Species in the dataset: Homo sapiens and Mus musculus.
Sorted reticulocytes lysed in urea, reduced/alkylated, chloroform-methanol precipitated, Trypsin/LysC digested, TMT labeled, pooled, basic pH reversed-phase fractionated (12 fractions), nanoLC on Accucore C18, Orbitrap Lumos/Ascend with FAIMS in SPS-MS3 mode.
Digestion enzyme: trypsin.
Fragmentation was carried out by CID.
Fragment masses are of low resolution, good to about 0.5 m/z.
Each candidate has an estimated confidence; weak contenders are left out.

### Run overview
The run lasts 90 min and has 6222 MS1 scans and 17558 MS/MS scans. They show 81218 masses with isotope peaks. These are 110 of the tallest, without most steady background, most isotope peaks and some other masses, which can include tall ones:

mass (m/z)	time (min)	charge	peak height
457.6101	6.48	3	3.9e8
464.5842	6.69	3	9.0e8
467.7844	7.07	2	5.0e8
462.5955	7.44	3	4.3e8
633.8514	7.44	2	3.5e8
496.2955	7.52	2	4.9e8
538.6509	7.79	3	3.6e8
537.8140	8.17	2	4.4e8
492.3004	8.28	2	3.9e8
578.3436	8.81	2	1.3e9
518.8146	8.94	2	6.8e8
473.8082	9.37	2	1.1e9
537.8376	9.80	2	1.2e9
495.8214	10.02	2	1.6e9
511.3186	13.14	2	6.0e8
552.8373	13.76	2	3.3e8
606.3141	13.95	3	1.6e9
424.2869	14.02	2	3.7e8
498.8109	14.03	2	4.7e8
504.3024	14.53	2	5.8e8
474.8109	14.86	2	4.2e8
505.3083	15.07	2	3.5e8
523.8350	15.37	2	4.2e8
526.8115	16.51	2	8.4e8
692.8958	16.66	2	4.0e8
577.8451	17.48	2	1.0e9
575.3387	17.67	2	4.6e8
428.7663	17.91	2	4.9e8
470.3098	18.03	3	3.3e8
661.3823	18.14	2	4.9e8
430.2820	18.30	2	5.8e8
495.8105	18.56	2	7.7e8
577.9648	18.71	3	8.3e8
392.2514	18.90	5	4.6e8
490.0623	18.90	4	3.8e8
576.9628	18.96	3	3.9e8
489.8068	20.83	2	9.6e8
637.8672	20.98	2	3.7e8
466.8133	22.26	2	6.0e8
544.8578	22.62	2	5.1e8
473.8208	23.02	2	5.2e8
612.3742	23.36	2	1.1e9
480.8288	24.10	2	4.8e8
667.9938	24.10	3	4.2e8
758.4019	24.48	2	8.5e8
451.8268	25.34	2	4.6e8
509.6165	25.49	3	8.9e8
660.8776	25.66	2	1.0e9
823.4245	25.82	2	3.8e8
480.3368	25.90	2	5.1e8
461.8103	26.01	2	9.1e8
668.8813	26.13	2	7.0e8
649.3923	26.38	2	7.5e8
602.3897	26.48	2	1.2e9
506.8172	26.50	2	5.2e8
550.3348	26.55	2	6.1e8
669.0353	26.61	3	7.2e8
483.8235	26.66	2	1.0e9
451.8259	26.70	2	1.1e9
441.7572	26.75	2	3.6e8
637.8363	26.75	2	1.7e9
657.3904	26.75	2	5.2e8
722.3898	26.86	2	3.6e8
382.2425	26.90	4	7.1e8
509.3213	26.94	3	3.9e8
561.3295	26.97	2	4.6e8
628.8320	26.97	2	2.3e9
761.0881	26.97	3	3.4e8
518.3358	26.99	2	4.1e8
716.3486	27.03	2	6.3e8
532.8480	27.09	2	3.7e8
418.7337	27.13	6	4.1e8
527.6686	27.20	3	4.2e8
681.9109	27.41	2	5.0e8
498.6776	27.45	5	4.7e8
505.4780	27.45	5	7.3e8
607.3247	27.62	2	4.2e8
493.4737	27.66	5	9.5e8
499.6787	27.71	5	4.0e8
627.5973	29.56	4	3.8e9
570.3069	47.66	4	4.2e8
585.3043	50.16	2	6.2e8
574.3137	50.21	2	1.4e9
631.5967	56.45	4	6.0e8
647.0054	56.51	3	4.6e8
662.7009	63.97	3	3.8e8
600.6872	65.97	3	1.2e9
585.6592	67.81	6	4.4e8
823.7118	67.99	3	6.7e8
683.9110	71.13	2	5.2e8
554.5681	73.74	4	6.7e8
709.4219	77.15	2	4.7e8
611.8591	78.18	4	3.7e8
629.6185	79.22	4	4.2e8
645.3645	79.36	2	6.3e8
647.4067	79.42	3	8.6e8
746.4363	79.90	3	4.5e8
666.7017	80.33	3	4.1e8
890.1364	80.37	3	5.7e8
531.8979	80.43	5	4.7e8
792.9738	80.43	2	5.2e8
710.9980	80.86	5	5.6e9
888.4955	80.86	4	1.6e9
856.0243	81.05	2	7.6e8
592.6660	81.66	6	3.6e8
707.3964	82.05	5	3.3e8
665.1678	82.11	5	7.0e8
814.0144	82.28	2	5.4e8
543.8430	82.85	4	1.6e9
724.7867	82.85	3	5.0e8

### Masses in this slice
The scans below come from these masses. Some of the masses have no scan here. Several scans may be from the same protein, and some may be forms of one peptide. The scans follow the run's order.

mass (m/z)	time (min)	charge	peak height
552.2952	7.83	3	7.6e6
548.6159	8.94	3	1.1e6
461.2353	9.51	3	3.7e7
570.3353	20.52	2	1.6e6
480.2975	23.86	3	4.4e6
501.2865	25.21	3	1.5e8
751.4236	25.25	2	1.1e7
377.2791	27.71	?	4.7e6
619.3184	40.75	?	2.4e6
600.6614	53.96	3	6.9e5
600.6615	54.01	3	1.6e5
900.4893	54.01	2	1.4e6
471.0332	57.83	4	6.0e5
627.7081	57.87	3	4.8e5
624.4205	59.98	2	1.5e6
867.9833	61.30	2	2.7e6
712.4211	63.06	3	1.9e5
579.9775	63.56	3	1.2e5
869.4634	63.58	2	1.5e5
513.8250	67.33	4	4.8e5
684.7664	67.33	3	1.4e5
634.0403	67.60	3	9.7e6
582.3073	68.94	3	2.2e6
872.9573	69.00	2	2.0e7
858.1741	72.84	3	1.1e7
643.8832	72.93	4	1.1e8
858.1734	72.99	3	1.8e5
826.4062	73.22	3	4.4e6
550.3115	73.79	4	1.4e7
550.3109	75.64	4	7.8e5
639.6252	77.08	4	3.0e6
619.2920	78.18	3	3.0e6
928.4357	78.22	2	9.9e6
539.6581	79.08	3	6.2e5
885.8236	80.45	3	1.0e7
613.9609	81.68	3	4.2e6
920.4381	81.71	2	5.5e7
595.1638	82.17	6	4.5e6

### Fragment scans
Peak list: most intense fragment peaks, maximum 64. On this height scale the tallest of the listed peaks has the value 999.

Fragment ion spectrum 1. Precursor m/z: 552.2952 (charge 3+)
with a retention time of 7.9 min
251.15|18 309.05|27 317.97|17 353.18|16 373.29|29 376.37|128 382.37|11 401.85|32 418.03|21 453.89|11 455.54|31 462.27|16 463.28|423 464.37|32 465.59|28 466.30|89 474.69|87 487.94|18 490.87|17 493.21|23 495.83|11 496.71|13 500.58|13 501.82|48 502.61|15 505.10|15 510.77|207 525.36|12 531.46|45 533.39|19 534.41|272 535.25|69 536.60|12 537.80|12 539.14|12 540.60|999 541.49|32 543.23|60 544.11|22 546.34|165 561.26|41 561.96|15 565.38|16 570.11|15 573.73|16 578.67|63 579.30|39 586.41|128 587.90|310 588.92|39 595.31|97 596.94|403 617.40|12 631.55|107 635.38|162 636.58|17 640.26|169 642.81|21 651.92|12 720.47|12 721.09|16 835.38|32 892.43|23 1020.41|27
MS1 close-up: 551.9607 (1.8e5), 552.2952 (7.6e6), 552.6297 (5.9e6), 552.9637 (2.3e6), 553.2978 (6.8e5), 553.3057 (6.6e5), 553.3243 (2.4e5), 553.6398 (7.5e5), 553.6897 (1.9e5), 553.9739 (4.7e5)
What it could be:
#1 NTHLPGSQGQTASK(tmt) (very strong)
From: MICAL-like protein 2 (Micall2, Q3TN34)
Fragment annotation: 376.37: y_1; 463.28: y_2; 464.37: y_2 M+1; 466.30: b_4; 474.69: y_7(2+) or y_12-H2O(3+); 501.82: b_10-H2O(2+); 510.77: b_10(2+); 534.41: y_3; 535.25: y_3 M+1; 561.26: b_11(2+); 586.41: y_10-H2O(2+); 587.90: b_12-H2O(2+); 595.31: y_10(2+); 596.94: b_12(2+); 631.55: b_13-H2O(2+); 635.38: y_4; 640.26: b_13(2+); 835.38: b_8; 892.43: b_9; 1020.41: b_10

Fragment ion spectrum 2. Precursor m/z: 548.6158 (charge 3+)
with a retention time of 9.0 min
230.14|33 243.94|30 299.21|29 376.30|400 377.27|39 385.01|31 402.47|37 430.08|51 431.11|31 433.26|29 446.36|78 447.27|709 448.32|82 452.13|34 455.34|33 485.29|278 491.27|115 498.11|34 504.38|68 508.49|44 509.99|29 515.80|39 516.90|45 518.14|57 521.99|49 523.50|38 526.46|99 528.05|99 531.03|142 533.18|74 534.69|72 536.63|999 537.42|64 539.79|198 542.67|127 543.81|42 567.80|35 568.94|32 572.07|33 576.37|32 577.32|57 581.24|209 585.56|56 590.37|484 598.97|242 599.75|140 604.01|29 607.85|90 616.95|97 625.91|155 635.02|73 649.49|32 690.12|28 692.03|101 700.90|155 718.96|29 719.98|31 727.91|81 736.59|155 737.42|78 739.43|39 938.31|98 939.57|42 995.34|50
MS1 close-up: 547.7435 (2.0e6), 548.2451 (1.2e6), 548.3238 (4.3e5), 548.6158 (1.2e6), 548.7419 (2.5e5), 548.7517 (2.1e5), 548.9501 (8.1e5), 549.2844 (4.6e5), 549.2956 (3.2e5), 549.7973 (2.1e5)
What it could be:
#1 TAAWEHAGGNTTAK(tmt) (very weak)
From: MICAL-like protein 2 (Micall2, Q3TN34), if the peptide is right
Fragment annotation: 376.30: y_1; 377.27: y_1 M+1; 447.27: y_2; 448.32: y_2 M+1; 491.27: y_12(3+); 539.79: b_11-H2O(2+); 542.67: precursor-H2O(3+); 590.37: b_12-H2O(2+); 607.85: y_10(2+); 625.91: b_13-H2O(2+); 635.02: b_13(2+); 649.49: y_4; 692.03: y_11-H2O(2+); 700.90: y_11(2+); 736.59: y_12(2+); 995.34: b_10

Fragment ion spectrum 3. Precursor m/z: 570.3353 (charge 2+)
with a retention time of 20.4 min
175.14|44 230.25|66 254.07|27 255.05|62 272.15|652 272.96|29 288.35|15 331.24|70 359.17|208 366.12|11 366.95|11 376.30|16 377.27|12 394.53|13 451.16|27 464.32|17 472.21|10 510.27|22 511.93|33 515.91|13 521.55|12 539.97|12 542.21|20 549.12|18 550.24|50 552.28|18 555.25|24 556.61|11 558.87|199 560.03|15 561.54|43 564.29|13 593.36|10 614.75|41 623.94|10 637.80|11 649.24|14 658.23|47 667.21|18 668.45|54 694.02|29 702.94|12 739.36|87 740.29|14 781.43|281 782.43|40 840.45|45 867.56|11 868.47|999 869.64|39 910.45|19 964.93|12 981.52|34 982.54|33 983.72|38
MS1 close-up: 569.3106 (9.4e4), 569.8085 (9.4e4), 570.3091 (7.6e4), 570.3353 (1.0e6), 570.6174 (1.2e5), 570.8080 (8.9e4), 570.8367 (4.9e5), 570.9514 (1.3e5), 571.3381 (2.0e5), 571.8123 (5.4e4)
What it could be:
#1 (tmt)-EPVLAEPR (strong)
From: MICAL-like protein 2 (Micall2, Q3TN34)
Fragment annotation: 175.14: y_1; 254.07: y_2-H2O; 255.05: y_2-NH3; 272.15: y_2; 331.24: a_1; 359.17: b_1; 555.25: b_3; 561.54: precursor-H2O(2+); 668.45: b_4; 739.36: b_5; 740.29: b_5 M+1; 781.43: y_7; 782.43: y_7 M+1; 840.45: a_6; 868.47: b_6; 869.64: b_6 M+1

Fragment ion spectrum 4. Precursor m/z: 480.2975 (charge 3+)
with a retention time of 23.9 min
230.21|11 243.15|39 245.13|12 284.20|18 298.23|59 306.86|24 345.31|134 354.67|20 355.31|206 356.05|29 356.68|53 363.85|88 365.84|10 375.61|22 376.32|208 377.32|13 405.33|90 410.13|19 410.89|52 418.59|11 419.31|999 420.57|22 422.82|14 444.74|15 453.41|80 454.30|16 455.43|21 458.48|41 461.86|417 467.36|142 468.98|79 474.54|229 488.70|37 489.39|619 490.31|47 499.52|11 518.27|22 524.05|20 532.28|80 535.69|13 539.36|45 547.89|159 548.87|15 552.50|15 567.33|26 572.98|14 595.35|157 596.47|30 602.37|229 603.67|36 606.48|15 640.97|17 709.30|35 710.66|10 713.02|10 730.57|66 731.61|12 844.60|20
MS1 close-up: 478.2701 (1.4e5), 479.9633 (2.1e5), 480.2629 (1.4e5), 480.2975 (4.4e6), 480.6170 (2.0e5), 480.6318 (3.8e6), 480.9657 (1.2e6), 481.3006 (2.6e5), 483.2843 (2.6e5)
What it could be:
#1 (tmt)-DLHNQIIK(tmt) (very strong)
From: Unconventional myosin-IXb (Myo9b, Q9QY06)
Fragment annotation: 298.23: b_3(2+); 345.31: b_1; 355.31: b_4(2+); 376.32: y_1; 377.32: y_1 M+1; 419.31: b_5(2+); 474.54: precursor-H2O(3+); 489.39: y_2; 490.31: y_2 M+1; 532.28: b_7(2+); 547.89: y_7(2+); 567.33: a_3; 595.35: b_3; 596.47: b_3 M+1; 602.37: y_3; 709.30: b_4; 730.57: y_4; 731.61: y_4 M+1; 844.60: y_5

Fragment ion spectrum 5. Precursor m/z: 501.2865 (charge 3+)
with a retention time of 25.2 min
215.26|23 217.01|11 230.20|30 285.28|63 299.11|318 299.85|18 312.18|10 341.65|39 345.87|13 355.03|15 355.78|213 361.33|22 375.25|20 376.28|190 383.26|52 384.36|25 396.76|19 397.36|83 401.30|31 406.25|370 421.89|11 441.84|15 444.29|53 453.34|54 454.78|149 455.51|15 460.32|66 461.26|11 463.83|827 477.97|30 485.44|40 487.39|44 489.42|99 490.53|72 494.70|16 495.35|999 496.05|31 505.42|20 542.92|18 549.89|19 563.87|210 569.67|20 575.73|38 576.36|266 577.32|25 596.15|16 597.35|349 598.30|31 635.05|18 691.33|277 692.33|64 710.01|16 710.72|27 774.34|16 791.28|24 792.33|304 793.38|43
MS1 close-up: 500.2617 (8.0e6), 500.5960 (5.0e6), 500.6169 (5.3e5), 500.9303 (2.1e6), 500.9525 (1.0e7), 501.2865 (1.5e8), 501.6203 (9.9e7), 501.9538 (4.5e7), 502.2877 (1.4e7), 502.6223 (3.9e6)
What it could be:
#1 (tmt)-MVHLTDAEK(tmt) (very strong)
From: Hemoglobin subunit beta-1 (Hbb-b1, P02088) (or a close relative)
Fragment annotation: 299.11: b_3(2+); 355.78: b_4(2+); 361.33: b_1; 376.28: y_1; 406.25: b_5(2+); 453.34: y_6(2+); 454.78: b_6-H2O(2+); 460.32: b_2; 461.26: b_2 M+1; 463.83: b_6(2+); 487.39: y_2-H2O; 495.35: precursor-H2O(3+); 505.42: y_2; 563.87: b_8(2+); 576.36: y_3; 577.32: y_3 M+1; 597.35: b_3; 598.30: b_3 M+1; 691.33: y_4; 692.33: y_4 M+1; 792.33: y_5; 793.38: y_5 M+1

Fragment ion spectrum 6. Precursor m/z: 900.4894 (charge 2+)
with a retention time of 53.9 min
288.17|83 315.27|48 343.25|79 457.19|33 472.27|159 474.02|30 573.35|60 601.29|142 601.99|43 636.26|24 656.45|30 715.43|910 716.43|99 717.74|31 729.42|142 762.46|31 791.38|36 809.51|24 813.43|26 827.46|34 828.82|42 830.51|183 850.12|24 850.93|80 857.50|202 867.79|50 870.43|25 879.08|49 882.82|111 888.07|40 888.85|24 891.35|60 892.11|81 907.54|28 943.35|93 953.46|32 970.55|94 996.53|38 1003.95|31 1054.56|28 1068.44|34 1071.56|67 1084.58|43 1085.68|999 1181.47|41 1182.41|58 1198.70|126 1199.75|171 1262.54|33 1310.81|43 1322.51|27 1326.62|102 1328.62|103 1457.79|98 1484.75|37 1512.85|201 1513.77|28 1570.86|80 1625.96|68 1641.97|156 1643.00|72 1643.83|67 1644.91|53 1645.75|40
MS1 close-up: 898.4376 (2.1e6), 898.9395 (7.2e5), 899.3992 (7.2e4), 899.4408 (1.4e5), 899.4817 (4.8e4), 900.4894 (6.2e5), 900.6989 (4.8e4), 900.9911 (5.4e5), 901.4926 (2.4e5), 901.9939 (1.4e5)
What it could be:
#1 (tmt)-LEEQQLDLQGELR (very strong)
From: MICAL-like protein 2 (Micall2, Q3TN34)
Fragment annotation: 288.17: y_2; 315.27: a_1; 343.25: b_1; 457.19: y_4-NH3; 472.27: b_2; 573.35: a_3; 601.29: b_3; 715.43: y_6; 716.43: y_6 M+1; 729.42: b_4; 813.43: y_7-NH3; 830.51: y_7; 857.50: b_5; 943.35: y_8; 953.46: b_6-NH3; 970.55: b_6; 1054.56: y_9-NH3; 1068.44: b_7-NH3; 1071.56: y_9; 1085.68: b_7; 1198.70: b_8; 1199.75: y_10; 1310.81: y_11-H2O; 1326.62: b_9; 1328.62: y_11; 1457.79: y_12; 1484.75: a_11; 1512.85: b_11; 1513.77: b_11 M+1; 1625.96: b_12

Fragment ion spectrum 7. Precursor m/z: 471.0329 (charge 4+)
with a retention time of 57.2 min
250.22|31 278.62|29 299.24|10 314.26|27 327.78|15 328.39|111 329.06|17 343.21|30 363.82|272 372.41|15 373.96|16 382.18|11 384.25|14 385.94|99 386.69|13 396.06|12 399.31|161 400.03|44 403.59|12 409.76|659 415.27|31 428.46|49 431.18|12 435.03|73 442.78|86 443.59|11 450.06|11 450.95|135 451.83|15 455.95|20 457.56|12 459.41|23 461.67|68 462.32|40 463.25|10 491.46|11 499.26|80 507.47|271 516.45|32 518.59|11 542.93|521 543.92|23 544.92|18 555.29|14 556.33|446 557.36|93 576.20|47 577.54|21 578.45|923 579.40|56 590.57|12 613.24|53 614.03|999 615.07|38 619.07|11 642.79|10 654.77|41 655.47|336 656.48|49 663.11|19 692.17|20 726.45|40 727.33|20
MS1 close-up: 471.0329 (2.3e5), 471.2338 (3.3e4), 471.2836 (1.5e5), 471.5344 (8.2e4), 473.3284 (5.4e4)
What it could be:
#1 (tmt)-VVAGVATALGHK(tmt)YH (very strong)
From: a variant or close relative of Hemoglobin subunit beta-1 (Hbb-b1, P02088)
Fragment annotation: 328.39: b_5(2+); 363.82: b_6(2+); 385.94: y_8(3+); 409.76: y_9(3+); 428.46: b_2; 442.78: y_10(3+); 499.26: b_3; 556.33: b_4; 557.36: b_4 M+1; 578.45: y_8(2+); 614.03: y_9(2+); 655.47: b_5; 656.48: b_5 M+1; 726.45: b_6

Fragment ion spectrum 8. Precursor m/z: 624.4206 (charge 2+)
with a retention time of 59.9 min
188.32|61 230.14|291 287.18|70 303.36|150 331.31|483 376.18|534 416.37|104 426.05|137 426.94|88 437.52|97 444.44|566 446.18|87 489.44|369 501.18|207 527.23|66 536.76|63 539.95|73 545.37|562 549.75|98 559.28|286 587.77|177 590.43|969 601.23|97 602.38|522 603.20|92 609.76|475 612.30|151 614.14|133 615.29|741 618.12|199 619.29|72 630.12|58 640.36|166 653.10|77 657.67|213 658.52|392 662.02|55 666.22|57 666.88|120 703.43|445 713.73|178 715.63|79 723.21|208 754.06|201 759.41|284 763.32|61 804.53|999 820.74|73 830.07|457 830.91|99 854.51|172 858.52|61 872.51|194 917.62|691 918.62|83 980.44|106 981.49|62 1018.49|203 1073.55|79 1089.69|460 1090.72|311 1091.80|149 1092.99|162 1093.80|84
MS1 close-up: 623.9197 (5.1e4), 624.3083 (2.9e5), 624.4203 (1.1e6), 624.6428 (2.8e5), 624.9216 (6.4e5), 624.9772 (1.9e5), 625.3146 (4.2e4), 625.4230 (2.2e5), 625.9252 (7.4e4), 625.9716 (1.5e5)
What it could be:
#1 (tmt)-TITITLK(tmt) (very strong)
From: Synaptojanin-1 (Synj1, Q8CHC4) (or a close relative)
Fragment annotation: 303.36: a_1; 331.31: b_1; 376.18: y_1; 416.37: a_2; 444.44: b_2; 489.44: y_2; 527.23: b_3-H2O; 545.37: b_3; 590.43: y_3; 615.29: precursor-H2O(2+); 640.36: b_4-H2O; 658.52: b_4; 703.43: y_4; 759.41: b_5; 804.53: y_5; 854.51: b_6-H2O; 872.51: b_6; 917.62: y_6; 918.62: y_6 M+1

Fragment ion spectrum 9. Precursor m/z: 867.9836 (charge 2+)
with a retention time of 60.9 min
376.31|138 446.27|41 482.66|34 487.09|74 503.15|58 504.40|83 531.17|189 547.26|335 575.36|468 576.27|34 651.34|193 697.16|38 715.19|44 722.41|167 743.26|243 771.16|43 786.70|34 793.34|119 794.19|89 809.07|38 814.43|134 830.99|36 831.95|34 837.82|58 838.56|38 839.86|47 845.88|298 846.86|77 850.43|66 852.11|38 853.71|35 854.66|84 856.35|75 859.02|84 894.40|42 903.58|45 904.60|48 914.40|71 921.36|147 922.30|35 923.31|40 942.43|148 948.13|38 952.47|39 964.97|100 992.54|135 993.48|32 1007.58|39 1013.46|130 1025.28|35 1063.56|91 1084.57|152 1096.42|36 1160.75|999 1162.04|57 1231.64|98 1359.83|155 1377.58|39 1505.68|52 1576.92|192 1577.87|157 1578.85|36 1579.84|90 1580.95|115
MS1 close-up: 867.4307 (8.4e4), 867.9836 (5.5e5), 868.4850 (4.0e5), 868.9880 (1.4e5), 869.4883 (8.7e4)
What it could be:
#1 (tmt)-DFT(-h2o)PAAQAAFQK(tmt) (weak)
#2 (tmt)-D(-h2o)FTPAAQAAFQK(tmt) (very weak)
From: Hemoglobin subunit beta-1 (Hbb-b1, P02088) (or a close relative)
Fragment annotation (best match): 376.31: y_1; 504.40: y_2; 547.26: a_3; 575.36: b_3; 576.27: b_3 M+1; 651.34: y_3; 722.41: y_4; 743.26: b_5; 793.34: y_5; 814.43: b_6; 859.02: precursor-H2O(2+); 903.58: y_6-H2O; 914.40: a_7; 921.36: y_6; 922.30: y_6 M+1; 942.43: b_7; 992.54: y_7; 993.48: y_7 M+1; 1013.46: b_8; 1063.56: y_8; 1084.57: b_9; 1160.75: y_9; 1231.64: b_10

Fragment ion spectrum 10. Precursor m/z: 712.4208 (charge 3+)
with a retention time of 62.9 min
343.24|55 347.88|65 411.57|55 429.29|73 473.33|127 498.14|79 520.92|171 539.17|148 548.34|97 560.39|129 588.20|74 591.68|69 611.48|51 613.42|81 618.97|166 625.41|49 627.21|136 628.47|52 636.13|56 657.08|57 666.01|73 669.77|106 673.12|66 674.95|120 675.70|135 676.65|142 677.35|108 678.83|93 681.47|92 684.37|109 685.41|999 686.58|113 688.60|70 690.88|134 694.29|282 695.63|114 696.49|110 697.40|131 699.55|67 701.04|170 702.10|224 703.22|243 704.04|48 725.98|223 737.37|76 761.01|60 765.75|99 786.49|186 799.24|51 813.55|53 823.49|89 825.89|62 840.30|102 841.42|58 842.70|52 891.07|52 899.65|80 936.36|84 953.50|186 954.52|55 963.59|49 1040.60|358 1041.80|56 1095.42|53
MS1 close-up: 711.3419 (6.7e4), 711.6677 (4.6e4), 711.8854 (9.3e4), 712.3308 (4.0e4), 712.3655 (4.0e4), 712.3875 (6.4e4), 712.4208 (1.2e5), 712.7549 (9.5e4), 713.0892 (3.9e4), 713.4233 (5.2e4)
What it could be:
#1 (tmt)-AQPSVQISPVLTPDPK(tmt) (very strong)
From: Synaptojanin-1 (Synj1, Q8CHC4)
Fragment annotation: 343.24: y_4(2+); 429.29: b_2; 473.33: y_2; 520.92: b_8(2+); 548.34: y_8(2+); 560.39: b_9-H2O(2+); 613.42: b_4; 618.97: b_10(2+); 675.70: b_11(2+); 685.41: y_4; 686.58: y_4 M+1; 725.98: b_12(2+); 786.49: y_5; 899.65: y_6; 953.50: b_7; 954.52: b_7 M+1; 1040.60: b_8; 1041.80: b_8 M+1

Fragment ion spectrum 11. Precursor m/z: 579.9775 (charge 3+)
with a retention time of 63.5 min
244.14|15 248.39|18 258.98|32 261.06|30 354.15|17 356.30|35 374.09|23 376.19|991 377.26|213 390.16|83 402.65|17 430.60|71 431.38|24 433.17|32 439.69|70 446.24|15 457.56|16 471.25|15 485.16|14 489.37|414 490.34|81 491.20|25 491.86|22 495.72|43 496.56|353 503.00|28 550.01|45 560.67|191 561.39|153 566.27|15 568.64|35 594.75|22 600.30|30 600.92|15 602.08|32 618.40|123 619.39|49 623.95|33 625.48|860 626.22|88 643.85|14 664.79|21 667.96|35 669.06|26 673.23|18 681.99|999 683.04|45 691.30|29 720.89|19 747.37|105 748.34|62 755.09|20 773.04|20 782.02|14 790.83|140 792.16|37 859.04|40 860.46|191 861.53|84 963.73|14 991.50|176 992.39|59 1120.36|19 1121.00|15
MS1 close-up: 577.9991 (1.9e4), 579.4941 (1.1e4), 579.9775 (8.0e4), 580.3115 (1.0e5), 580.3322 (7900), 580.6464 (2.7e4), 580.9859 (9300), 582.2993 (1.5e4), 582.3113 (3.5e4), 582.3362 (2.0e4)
What it could be:
#1 (tmt)-C(cam)DEILMEEIK(tmt) (very strong)
From: E3 ubiquitin-protein ligase BRE1A (Rnf20, Q5DTM8)
Fragment annotation: 376.19: y_1; 377.26: y_1 M+1; 390.16: b_1; 439.69: y_5(2+); 489.37: y_2; 490.34: y_2 M+1; 496.56: y_6(2+) or b_6(2+); 560.67: b_7(2+); 600.30: y_3-H2O; 618.40: y_3; 619.39: y_3 M+1; 625.48: b_8(2+); 681.99: b_9(2+); 747.37: b_4 or y_4; 860.46: b_5; 861.53: b_5 M+1; 991.50: b_6 or y_6

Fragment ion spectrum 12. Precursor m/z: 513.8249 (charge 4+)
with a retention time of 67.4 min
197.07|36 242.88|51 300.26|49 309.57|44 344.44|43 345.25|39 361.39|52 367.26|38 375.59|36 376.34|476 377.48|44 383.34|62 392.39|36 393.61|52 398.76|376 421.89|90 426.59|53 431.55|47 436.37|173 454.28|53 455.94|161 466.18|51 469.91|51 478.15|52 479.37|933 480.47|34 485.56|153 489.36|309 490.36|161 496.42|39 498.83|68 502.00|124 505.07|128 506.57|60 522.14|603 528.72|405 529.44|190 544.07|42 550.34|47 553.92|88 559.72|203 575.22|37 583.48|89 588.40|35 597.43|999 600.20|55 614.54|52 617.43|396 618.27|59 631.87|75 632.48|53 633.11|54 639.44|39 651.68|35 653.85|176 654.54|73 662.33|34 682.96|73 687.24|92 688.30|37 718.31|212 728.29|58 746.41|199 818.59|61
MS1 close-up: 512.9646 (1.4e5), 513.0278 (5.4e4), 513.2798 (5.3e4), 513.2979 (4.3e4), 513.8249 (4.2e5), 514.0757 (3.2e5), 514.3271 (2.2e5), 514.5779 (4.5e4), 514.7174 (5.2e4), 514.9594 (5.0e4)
What it could be:
#1 (tmt)-K(tmt)NILEHLEQLK(tmt) (very strong)
From: Isoform 3 of H(+)/Cl(-) exchange transporter 3 (Clcn3, P51791-3) (or a close relative)
Fragment annotation: 376.34: y_1; 377.48: y_1 M+1; 398.76: b_6(3+); 436.37: b_7(3+); 479.37: b_8(3+); 489.36: y_2; 498.83: y_6(2+); 522.14: b_9(3+); 528.72: b_5(2+); 597.43: b_6(2+); 617.43: y_3; 618.27: y_3 M+1; 653.85: b_7(2+); 718.31: b_8(2+); 746.41: y_4

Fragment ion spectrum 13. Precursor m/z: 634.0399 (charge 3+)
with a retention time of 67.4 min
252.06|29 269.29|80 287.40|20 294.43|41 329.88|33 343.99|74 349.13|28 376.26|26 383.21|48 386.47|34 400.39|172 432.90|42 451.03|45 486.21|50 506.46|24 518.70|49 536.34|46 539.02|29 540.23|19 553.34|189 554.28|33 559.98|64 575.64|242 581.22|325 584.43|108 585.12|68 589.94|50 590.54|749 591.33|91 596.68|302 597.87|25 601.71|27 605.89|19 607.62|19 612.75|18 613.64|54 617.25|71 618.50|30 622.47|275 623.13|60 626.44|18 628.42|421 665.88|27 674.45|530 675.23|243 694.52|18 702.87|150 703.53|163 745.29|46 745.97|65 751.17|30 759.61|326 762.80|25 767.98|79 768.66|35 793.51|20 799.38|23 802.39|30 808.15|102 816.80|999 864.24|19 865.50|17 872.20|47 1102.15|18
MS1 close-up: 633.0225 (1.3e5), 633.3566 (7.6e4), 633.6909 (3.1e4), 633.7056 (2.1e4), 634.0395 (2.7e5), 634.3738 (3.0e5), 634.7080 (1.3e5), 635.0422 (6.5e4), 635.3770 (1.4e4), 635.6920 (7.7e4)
What it could be:
#1 (tmt)-K(tmt)VITAFNDGLNHL (very strong)
From: Hemoglobin subunit beta-1 (Hbb-b1, P02088) (or a close relative)
Fragment annotation: 269.29: y_2; 383.21: y_3; 400.39: b_3(2+); 536.34: y_5-NH3; 553.34: y_5; 554.28: y_5 M+1; 559.98: b_6(2+); 590.54: b_12(3+); 628.42: precursor-H2O(3+); 674.45: b_8(2+); 702.87: b_9(2+); 759.61: b_10(2+); 816.80: b_11(2+)

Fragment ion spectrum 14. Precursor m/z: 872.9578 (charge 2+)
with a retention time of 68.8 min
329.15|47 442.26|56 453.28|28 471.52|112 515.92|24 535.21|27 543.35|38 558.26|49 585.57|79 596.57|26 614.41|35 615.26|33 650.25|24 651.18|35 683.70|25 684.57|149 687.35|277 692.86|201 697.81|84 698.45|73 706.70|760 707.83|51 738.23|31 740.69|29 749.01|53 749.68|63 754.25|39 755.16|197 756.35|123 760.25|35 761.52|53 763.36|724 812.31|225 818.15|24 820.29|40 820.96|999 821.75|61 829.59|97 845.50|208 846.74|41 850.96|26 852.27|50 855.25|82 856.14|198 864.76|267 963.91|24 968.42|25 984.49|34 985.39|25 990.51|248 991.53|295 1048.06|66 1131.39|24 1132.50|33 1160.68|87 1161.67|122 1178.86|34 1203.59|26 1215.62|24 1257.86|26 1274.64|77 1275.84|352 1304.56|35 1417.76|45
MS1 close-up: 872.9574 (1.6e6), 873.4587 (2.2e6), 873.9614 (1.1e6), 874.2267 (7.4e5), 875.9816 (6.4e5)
What it could be:
#1 (tmt)-VITAFNDGLNHLDS (very strong)
From: Hemoglobin subunit beta-1 (Hbb-b1, P02088) (or a close relative)
Fragment annotation: 329.15: b_1; 442.26: b_2; 453.28: y_4-H2O; 471.52: y_4; 543.35: b_3; 596.57: b_4-H2O; 614.41: b_4; 698.45: y_6; 706.70: b_11(2+); 755.16: y_7; 756.35: y_7 M+1; 761.52: b_5; 763.36: b_12(2+); 984.49: y_9; 985.39: y_9 M+1; 990.51: b_7; 1160.68: b_9; 1257.86: b_10-NH3; 1274.64: b_10

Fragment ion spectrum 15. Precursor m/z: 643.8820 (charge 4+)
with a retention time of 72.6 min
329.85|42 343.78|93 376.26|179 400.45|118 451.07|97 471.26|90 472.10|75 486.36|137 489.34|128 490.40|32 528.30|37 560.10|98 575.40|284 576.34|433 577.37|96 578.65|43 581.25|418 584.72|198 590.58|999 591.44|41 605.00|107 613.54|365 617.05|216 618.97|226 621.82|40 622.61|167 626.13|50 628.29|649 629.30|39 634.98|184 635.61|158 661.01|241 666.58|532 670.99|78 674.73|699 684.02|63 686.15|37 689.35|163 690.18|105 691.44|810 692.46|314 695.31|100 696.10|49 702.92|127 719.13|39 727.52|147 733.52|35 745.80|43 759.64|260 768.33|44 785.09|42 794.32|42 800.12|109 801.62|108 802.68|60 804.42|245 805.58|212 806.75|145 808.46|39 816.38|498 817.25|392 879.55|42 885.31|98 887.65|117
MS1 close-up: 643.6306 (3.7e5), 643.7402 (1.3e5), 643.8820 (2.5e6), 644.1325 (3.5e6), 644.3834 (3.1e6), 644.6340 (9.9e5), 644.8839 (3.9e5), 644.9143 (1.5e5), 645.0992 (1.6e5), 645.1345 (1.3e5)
Compared with scan 13, this peptide measures about 672.40 Da heavier. Shared peaks include that scan's b_3(2+), b_6(2+), b_8(2+), b_9(2+), b_10(2+), b_11(2+) and b_12(3+).
What it could be:
#1 (tmt)-K(tmt)VITAFNDGLNHLDSLK(tmt) (very strong)
From: Hemoglobin subunit beta-1 (Hbb-b1, P02088) (or a close relative)
Fragment annotation: 343.78: b_2(2+); 376.26: y_1; 400.45: b_3(2+); 451.07: b_4(2+); 471.26: y_2-H2O or y_6(2+); 486.36: b_5(2+); 489.34: y_2; 490.40: y_2 M+1; 528.30: y_7(2+); 560.10: b_6(2+); 576.34: y_3; 577.37: y_3 M+1; 590.58: b_12(3+); 613.54: y_9(2+); 617.05: b_7(2+); 628.29: b_13(3+); 666.58: b_14(3+); 670.99: y_10(2+); 674.73: b_8(2+); 691.44: y_4; 692.46: y_4 M+1; 702.92: b_9(2+); 759.64: b_10(2+); 801.62: y_12(2+); 804.42: y_5; 816.38: b_11(2+); 885.31: b_12(2+); 887.65: y_14(2+)

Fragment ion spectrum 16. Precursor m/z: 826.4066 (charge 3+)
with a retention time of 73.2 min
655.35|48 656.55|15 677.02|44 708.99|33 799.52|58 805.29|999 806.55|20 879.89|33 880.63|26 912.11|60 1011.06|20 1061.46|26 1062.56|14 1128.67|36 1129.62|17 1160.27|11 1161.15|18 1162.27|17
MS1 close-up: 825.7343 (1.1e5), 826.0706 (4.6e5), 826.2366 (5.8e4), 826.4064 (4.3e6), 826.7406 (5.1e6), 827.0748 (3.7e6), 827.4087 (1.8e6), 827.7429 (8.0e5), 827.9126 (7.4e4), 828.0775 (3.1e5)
What it could be: unidentified

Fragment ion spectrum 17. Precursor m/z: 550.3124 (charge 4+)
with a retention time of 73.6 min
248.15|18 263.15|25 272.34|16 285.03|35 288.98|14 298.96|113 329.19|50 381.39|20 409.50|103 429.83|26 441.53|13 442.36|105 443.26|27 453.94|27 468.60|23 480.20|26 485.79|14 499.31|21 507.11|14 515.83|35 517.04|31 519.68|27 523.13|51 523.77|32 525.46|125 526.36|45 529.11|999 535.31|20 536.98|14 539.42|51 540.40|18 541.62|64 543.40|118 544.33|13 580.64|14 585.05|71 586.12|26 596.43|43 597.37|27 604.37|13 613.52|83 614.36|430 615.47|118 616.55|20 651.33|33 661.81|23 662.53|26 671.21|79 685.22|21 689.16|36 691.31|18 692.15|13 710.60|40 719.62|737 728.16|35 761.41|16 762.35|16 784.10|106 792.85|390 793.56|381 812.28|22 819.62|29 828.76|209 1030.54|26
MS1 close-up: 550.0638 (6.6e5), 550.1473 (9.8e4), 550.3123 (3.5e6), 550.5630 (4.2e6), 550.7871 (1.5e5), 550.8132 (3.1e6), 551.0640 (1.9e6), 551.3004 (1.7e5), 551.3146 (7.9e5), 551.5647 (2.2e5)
Relative to scan 14, this peptide measures about 453.32 Da heavier. Shared peaks include that scan's b_1, b_2, b_3 and b_4.
What it could be:
#1 (tmt)-VITAFN(-nh3)DGLNHLDSLK(tmt) (moderate)
From: Hemoglobin subunit beta-1 (Hbb-b1, P02088) (or a close relative), if the peptide is right
Fragment annotation: 329.19: b_1; 409.50: y_9(3+); 442.36: b_2; 443.26: b_2 M+1; 515.83: b_8(2+); 525.46: b_3-H2O; 526.36: b_3-H2O M+1; 529.11: y_12(3+); 543.40: b_3; 544.33: b_3 M+1; 585.05: y_8(2+); 596.43: b_4-H2O; 613.52: y_9(2+); 614.36: b_4; 615.47: b_4 M+1; 719.62: y_11(2+); 784.10: y_12-H2O(2+); 792.85: y_12(2+); 828.76: y_13(2+); 1030.54: b_8

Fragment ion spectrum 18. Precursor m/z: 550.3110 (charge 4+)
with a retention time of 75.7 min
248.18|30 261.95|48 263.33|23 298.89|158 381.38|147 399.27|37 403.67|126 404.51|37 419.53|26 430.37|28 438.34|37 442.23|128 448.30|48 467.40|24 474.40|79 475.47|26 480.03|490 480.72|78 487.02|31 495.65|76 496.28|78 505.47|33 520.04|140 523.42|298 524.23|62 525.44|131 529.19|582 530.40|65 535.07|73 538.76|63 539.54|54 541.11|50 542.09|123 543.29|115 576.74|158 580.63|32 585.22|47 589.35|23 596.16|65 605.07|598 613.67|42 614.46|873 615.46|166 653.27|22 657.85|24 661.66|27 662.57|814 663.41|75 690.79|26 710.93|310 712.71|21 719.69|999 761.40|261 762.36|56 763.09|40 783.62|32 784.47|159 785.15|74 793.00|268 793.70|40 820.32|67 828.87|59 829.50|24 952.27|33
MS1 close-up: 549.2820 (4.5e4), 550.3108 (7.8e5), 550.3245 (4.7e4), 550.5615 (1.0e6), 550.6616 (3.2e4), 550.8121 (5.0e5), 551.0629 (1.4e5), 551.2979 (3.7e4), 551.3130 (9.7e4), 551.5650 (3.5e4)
Relative to scan 14, the neutral mass is about 453.31 Da heavier. The peaks in common include scan 14's b_2, b_4 and b_5.
What it could be:
#1 (tmt)-VITAFNDGLN(-nh3)HLDSLK(tmt) (weak)
From: Hemoglobin subunit beta-1 (Hbb-b1, P02088) (or a close relative), if the peptide is right
Fragment annotation: 381.38: b_5(2+); 403.67: y_9(3+); 442.23: b_2; 480.03: y_11(3+); 520.04: y_7(2+); 529.19: y_12(3+); 576.74: y_8(2+); 605.07: y_9(2+); 614.46: b_4; 615.46: b_4 M+1; 662.57: y_10(2+); 719.69: y_11(2+); 761.40: b_5; 762.36: b_5 M+1; 793.00: y_12(2+)

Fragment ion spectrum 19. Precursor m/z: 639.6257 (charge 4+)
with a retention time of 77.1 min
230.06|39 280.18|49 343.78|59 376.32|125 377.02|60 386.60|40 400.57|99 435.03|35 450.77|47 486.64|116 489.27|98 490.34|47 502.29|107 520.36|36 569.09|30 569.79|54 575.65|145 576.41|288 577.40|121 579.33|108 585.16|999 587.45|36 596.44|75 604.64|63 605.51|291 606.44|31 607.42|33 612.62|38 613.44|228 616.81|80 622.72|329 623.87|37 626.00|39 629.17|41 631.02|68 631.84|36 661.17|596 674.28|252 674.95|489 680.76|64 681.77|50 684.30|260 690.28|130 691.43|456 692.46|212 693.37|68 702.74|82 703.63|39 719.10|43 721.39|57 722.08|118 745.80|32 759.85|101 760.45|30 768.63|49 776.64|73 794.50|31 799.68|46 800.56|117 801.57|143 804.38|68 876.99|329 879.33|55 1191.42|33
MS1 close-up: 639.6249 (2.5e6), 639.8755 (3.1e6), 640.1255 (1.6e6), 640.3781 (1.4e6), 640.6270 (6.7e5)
Against scan 15, this peptide measures about 17.03 Da lighter. Recurring here: that scan's b_5(2+), b_9(2+), b_10(2+), y_1, y_2, y_3, y_4 and y_5. Moved by the same mass, divided by the ion's charge: that scan's b_12(2+) to 876.99, b_12(3+) to 585.16, b_13(3+) to 622.72, b_14(3+) to 661.17.
What it could be:
#1 (tmt)-K(tmt)VITAFNDGLN(-nh3)HLDSLK(tmt) (moderate)
From: Hemoglobin subunit beta-1 (Hbb-b1, P02088) (or a close relative), if the peptide is right
Fragment annotation: 343.78: b_2(2+); 376.32: y_1; 400.57: b_3(2+); 486.64: b_5(2+); 489.27: y_2; 576.41: y_3; 577.40: y_3 M+1; 585.16: b_12(3+); 587.45: b_1; 622.72: b_13(3+); 661.17: b_14(3+); 674.28: b_8(2+) or y_4-NH3; 691.43: y_4; 692.46: y_4 M+1; 702.74: b_9(2+); 759.85: b_10(2+); 799.68: b_3; 804.38: y_5; 876.99: b_12(2+)

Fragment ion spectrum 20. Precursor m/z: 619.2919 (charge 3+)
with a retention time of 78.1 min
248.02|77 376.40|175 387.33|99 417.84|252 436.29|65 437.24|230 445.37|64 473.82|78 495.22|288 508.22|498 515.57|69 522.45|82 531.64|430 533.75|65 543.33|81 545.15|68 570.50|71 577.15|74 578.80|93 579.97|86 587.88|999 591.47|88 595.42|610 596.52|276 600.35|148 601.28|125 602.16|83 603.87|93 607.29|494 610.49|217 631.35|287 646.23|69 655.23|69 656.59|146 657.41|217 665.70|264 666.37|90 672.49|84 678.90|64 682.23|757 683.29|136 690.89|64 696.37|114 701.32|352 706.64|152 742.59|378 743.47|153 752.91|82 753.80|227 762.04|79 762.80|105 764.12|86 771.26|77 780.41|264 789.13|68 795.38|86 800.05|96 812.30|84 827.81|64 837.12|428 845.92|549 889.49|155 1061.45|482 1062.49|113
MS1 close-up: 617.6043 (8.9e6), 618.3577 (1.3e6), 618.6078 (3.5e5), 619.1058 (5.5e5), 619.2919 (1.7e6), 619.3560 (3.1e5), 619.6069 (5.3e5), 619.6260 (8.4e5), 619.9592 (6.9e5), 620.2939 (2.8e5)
What it could be:
#1 (tmt)-YFDSFGDLSSASAIM(ox) (very strong)
From: Hemoglobin subunit beta-1 (Hbb-b1, P02088) (or a close relative)
Fragment annotation: 437.24: y_4; 508.22: y_5; 522.45: b_7-H2O(2+) or b_2-H2O; 531.64: b_7(2+); 577.15: y_6-H2O; 578.80: b_8-H2O(2+); 587.88: b_8(2+); 595.42: y_6; 596.52: y_6 M+1; 631.35: b_9(2+); 655.23: b_3; 682.23: y_7; 683.29: y_7 M+1; 701.32: b_11-H2O(2+); 742.59: b_4; 743.47: b_4 M+1; 753.80: b_12(2+); 780.41: b_13-H2O(2+); 795.38: y_8; 837.12: b_14-H2O(2+); 845.92: b_14(2+); 889.49: b_5; 1061.45: b_7; 1062.49: b_7 M+1

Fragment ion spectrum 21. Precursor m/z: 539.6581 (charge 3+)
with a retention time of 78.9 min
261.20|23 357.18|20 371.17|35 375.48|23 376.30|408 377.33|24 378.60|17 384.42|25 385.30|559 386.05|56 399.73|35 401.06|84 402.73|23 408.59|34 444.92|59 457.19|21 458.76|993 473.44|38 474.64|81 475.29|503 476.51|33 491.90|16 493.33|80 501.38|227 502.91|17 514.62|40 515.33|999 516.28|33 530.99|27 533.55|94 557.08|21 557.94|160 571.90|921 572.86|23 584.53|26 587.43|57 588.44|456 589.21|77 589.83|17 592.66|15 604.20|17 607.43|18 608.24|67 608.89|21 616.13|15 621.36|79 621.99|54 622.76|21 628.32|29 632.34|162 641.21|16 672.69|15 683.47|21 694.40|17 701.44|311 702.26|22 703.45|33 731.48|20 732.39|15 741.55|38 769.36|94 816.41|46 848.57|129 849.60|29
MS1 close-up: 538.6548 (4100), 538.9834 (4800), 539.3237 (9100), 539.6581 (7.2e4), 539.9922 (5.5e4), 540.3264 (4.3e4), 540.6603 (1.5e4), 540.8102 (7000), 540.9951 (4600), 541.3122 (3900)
What it could be:
#1 (tmt)-GDMVHFLLVK(tmt) (very strong)
From: Vacuolar protein sorting-associated protein 8 homolog (Vps8, Q0P5W1)
Fragment annotation: 376.30: y_1; 377.33: y_1 M+1; 385.30: b_5(2+); 458.76: b_6(2+); 475.29: y_2; 493.33: y_6(2+); 515.33: b_7(2+); 571.90: b_8(2+); 588.44: y_3; 621.36: b_9(2+); 632.34: b_4; 683.47: y_4-H2O; 701.44: y_4; 702.26: y_4 M+1; 769.36: b_5; 848.57: y_5; 849.60: y_5 M+1

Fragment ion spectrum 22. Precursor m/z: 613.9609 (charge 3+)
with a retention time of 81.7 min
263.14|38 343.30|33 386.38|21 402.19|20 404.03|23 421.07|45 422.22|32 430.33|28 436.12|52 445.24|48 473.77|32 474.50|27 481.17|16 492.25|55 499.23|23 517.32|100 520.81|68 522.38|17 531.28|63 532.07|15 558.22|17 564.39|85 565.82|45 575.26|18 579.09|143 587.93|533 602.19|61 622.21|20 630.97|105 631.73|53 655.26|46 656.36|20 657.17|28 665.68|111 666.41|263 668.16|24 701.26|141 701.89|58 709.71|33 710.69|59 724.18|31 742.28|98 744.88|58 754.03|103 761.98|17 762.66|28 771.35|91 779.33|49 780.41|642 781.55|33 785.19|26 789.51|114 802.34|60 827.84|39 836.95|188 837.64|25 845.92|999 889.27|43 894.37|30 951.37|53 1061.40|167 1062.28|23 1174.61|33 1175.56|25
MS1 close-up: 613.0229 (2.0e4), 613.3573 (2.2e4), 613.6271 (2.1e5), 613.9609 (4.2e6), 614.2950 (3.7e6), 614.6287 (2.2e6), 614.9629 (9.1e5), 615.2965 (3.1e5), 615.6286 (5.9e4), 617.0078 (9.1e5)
Relative to scan 20, this peptide measures about 15.99 Da lighter. Shared peaks include scan 20's b_3, b_4, b_5, b_7, b_7(2+), b_8(2+), b_12(2+) and b_14(2+). Moved by the same mass: that scan's y_4 to 421.07, y_5 to 492.25, y_8 to 779.33.
What it could be:
#1 (tmt)-YFDSFGDLSSASAIM (very strong)
From: Hemoglobin subunit beta-1 (Hbb-b1, P02088) (or a close relative)
Fragment annotation: 263.14: y_2; 421.07: y_4; 492.25: y_5; 531.28: b_7(2+); 587.93: b_8(2+); 655.26: b_3; 656.36: b_3 M+1; 665.68: b_10-H2O(2+); 701.26: b_11-H2O(2+); 742.28: b_4; 754.03: b_12(2+); 779.33: y_8; 780.41: b_13-H2O(2+); 789.51: b_13(2+); 836.95: b_14-H2O(2+); 845.92: b_14(2+); 889.27: b_5; 894.37: y_9; 951.37: y_10; 1061.40: b_7; 1062.28: b_7 M+1; 1174.61: b_8; 1175.56: b_8 M+1

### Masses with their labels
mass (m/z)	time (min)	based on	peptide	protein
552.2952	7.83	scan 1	NTHLPGSQGQTASK(tmt)	Micall2
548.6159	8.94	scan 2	TAAWEHAGGNTTAK(tmt) (only a guess)	Micall2, if the peptide is right
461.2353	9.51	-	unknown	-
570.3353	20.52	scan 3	(tmt)-EPVLAEPR	Micall2
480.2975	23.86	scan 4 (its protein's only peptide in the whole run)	(tmt)-DLHNQIIK(tmt)	Myo9b (rests on one peptide)
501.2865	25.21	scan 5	(tmt)-MVHLTDAEK(tmt)	Hbb-b1 (or a close relative)
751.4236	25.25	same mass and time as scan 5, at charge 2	(tmt)-MVHLTDAEK(tmt)	Hbb-b1 (or a close relative)
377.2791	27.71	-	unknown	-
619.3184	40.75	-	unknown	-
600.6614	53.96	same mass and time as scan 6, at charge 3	(tmt)-LEEQQLDLQGELR	Micall2
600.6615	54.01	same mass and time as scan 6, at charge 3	(tmt)-LEEQQLDLQGELR	Micall2
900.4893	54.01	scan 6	(tmt)-LEEQQLDLQGELR	Micall2
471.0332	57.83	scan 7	(tmt)-VVAGVATALGHK(tmt)YH	a variant or close relative of Hbb-b1
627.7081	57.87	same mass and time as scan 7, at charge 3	(tmt)-VVAGVATALGHK(tmt)YH	a variant or close relative of Hbb-b1
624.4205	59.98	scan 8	(tmt)-TITITLK(tmt)	Synj1 (or a close relative)
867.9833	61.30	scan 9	(tmt)-DFT(-h2o)PAAQAAFQK(tmt) (site uncertain)	Hbb-b1 (or a close relative)
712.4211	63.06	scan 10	(tmt)-AQPSVQISPVLTPDPK(tmt)	Synj1
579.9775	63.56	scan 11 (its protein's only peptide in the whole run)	(tmt)-C(cam)DEILMEEIK(tmt)	Rnf20 (rests on one peptide)
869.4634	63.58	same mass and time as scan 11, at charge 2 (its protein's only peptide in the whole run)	(tmt)-C(cam)DEILMEEIK(tmt)	Rnf20 (rests on one peptide)
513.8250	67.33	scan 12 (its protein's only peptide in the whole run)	(tmt)-K(tmt)NILEHLEQLK(tmt)	Clcn3 (or a close relative) (rests on one peptide)
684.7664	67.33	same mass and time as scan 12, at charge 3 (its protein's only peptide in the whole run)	(tmt)-K(tmt)NILEHLEQLK(tmt)	Clcn3 (or a close relative) (rests on one peptide)
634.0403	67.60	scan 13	(tmt)-K(tmt)VITAFNDGLNHL	Hbb-b1 (or a close relative)
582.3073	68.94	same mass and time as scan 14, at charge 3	(tmt)-VITAFNDGLNHLDS	Hbb-b1 (or a close relative)
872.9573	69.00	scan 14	(tmt)-VITAFNDGLNHLDS	Hbb-b1 (or a close relative)
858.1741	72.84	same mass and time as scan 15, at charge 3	(tmt)-K(tmt)VITAFNDGLNHLDSLK(tmt)	Hbb-b1 (or a close relative)
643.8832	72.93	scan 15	(tmt)-K(tmt)VITAFNDGLNHLDSLK(tmt)	Hbb-b1 (or a close relative)
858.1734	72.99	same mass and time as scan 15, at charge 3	(tmt)-K(tmt)VITAFNDGLNHLDSLK(tmt)	Hbb-b1 (or a close relative)
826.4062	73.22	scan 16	unknown	-
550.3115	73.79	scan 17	(tmt)-VITAFN(-nh3)DGLNHLDSLK(tmt) (uncertain)	Hbb-b1 (or a close relative), if the peptide is right
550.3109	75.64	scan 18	(tmt)-VITAFNDGLN(-nh3)HLDSLK(tmt) (uncertain)	Hbb-b1 (or a close relative), if the peptide is right
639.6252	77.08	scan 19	(tmt)-K(tmt)VITAFNDGLN(-nh3)HLDSLK(tmt) (uncertain)	Hbb-b1 (or a close relative), if the peptide is right
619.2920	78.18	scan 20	(tmt)-YFDSFGDLSSASAIM(ox)	Hbb-b1 (or a close relative)
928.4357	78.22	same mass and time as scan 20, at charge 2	(tmt)-YFDSFGDLSSASAIM(ox)	Hbb-b1 (or a close relative)
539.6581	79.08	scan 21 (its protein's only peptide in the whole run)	(tmt)-GDMVHFLLVK(tmt)	Vps8 (rests on one peptide)
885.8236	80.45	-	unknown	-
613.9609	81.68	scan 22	(tmt)-YFDSFGDLSSASAIM	Hbb-b1 (or a close relative)
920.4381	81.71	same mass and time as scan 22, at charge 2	(tmt)-YFDSFGDLSSASAIM	Hbb-b1 (or a close relative)
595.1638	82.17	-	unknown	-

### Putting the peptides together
- Scans 1, 3 and 6: 3 peptides of MICAL-like protein 2 (Micall2, Q3TN34). These scans cover residues 377-390, 717-724 and 913-925 of its 1009 residues. Scan 2 may belong here too.
- Scans 5, 7, 9, 13, 14, 15, 20 and 22: 7 peptides of Hemoglobin subunit beta-1 (Hbb-b1, P02088) or of its close relatives. Scans 17, 18 and 19 may belong here too.
- Scans 8 and 10: 2 peptides of Synaptojanin-1 (Synj1, Q8CHC4). These scans cover residues 963-969 and 1343-1358 of its 1574 residues. 1 of the peptides could also come from a close relative.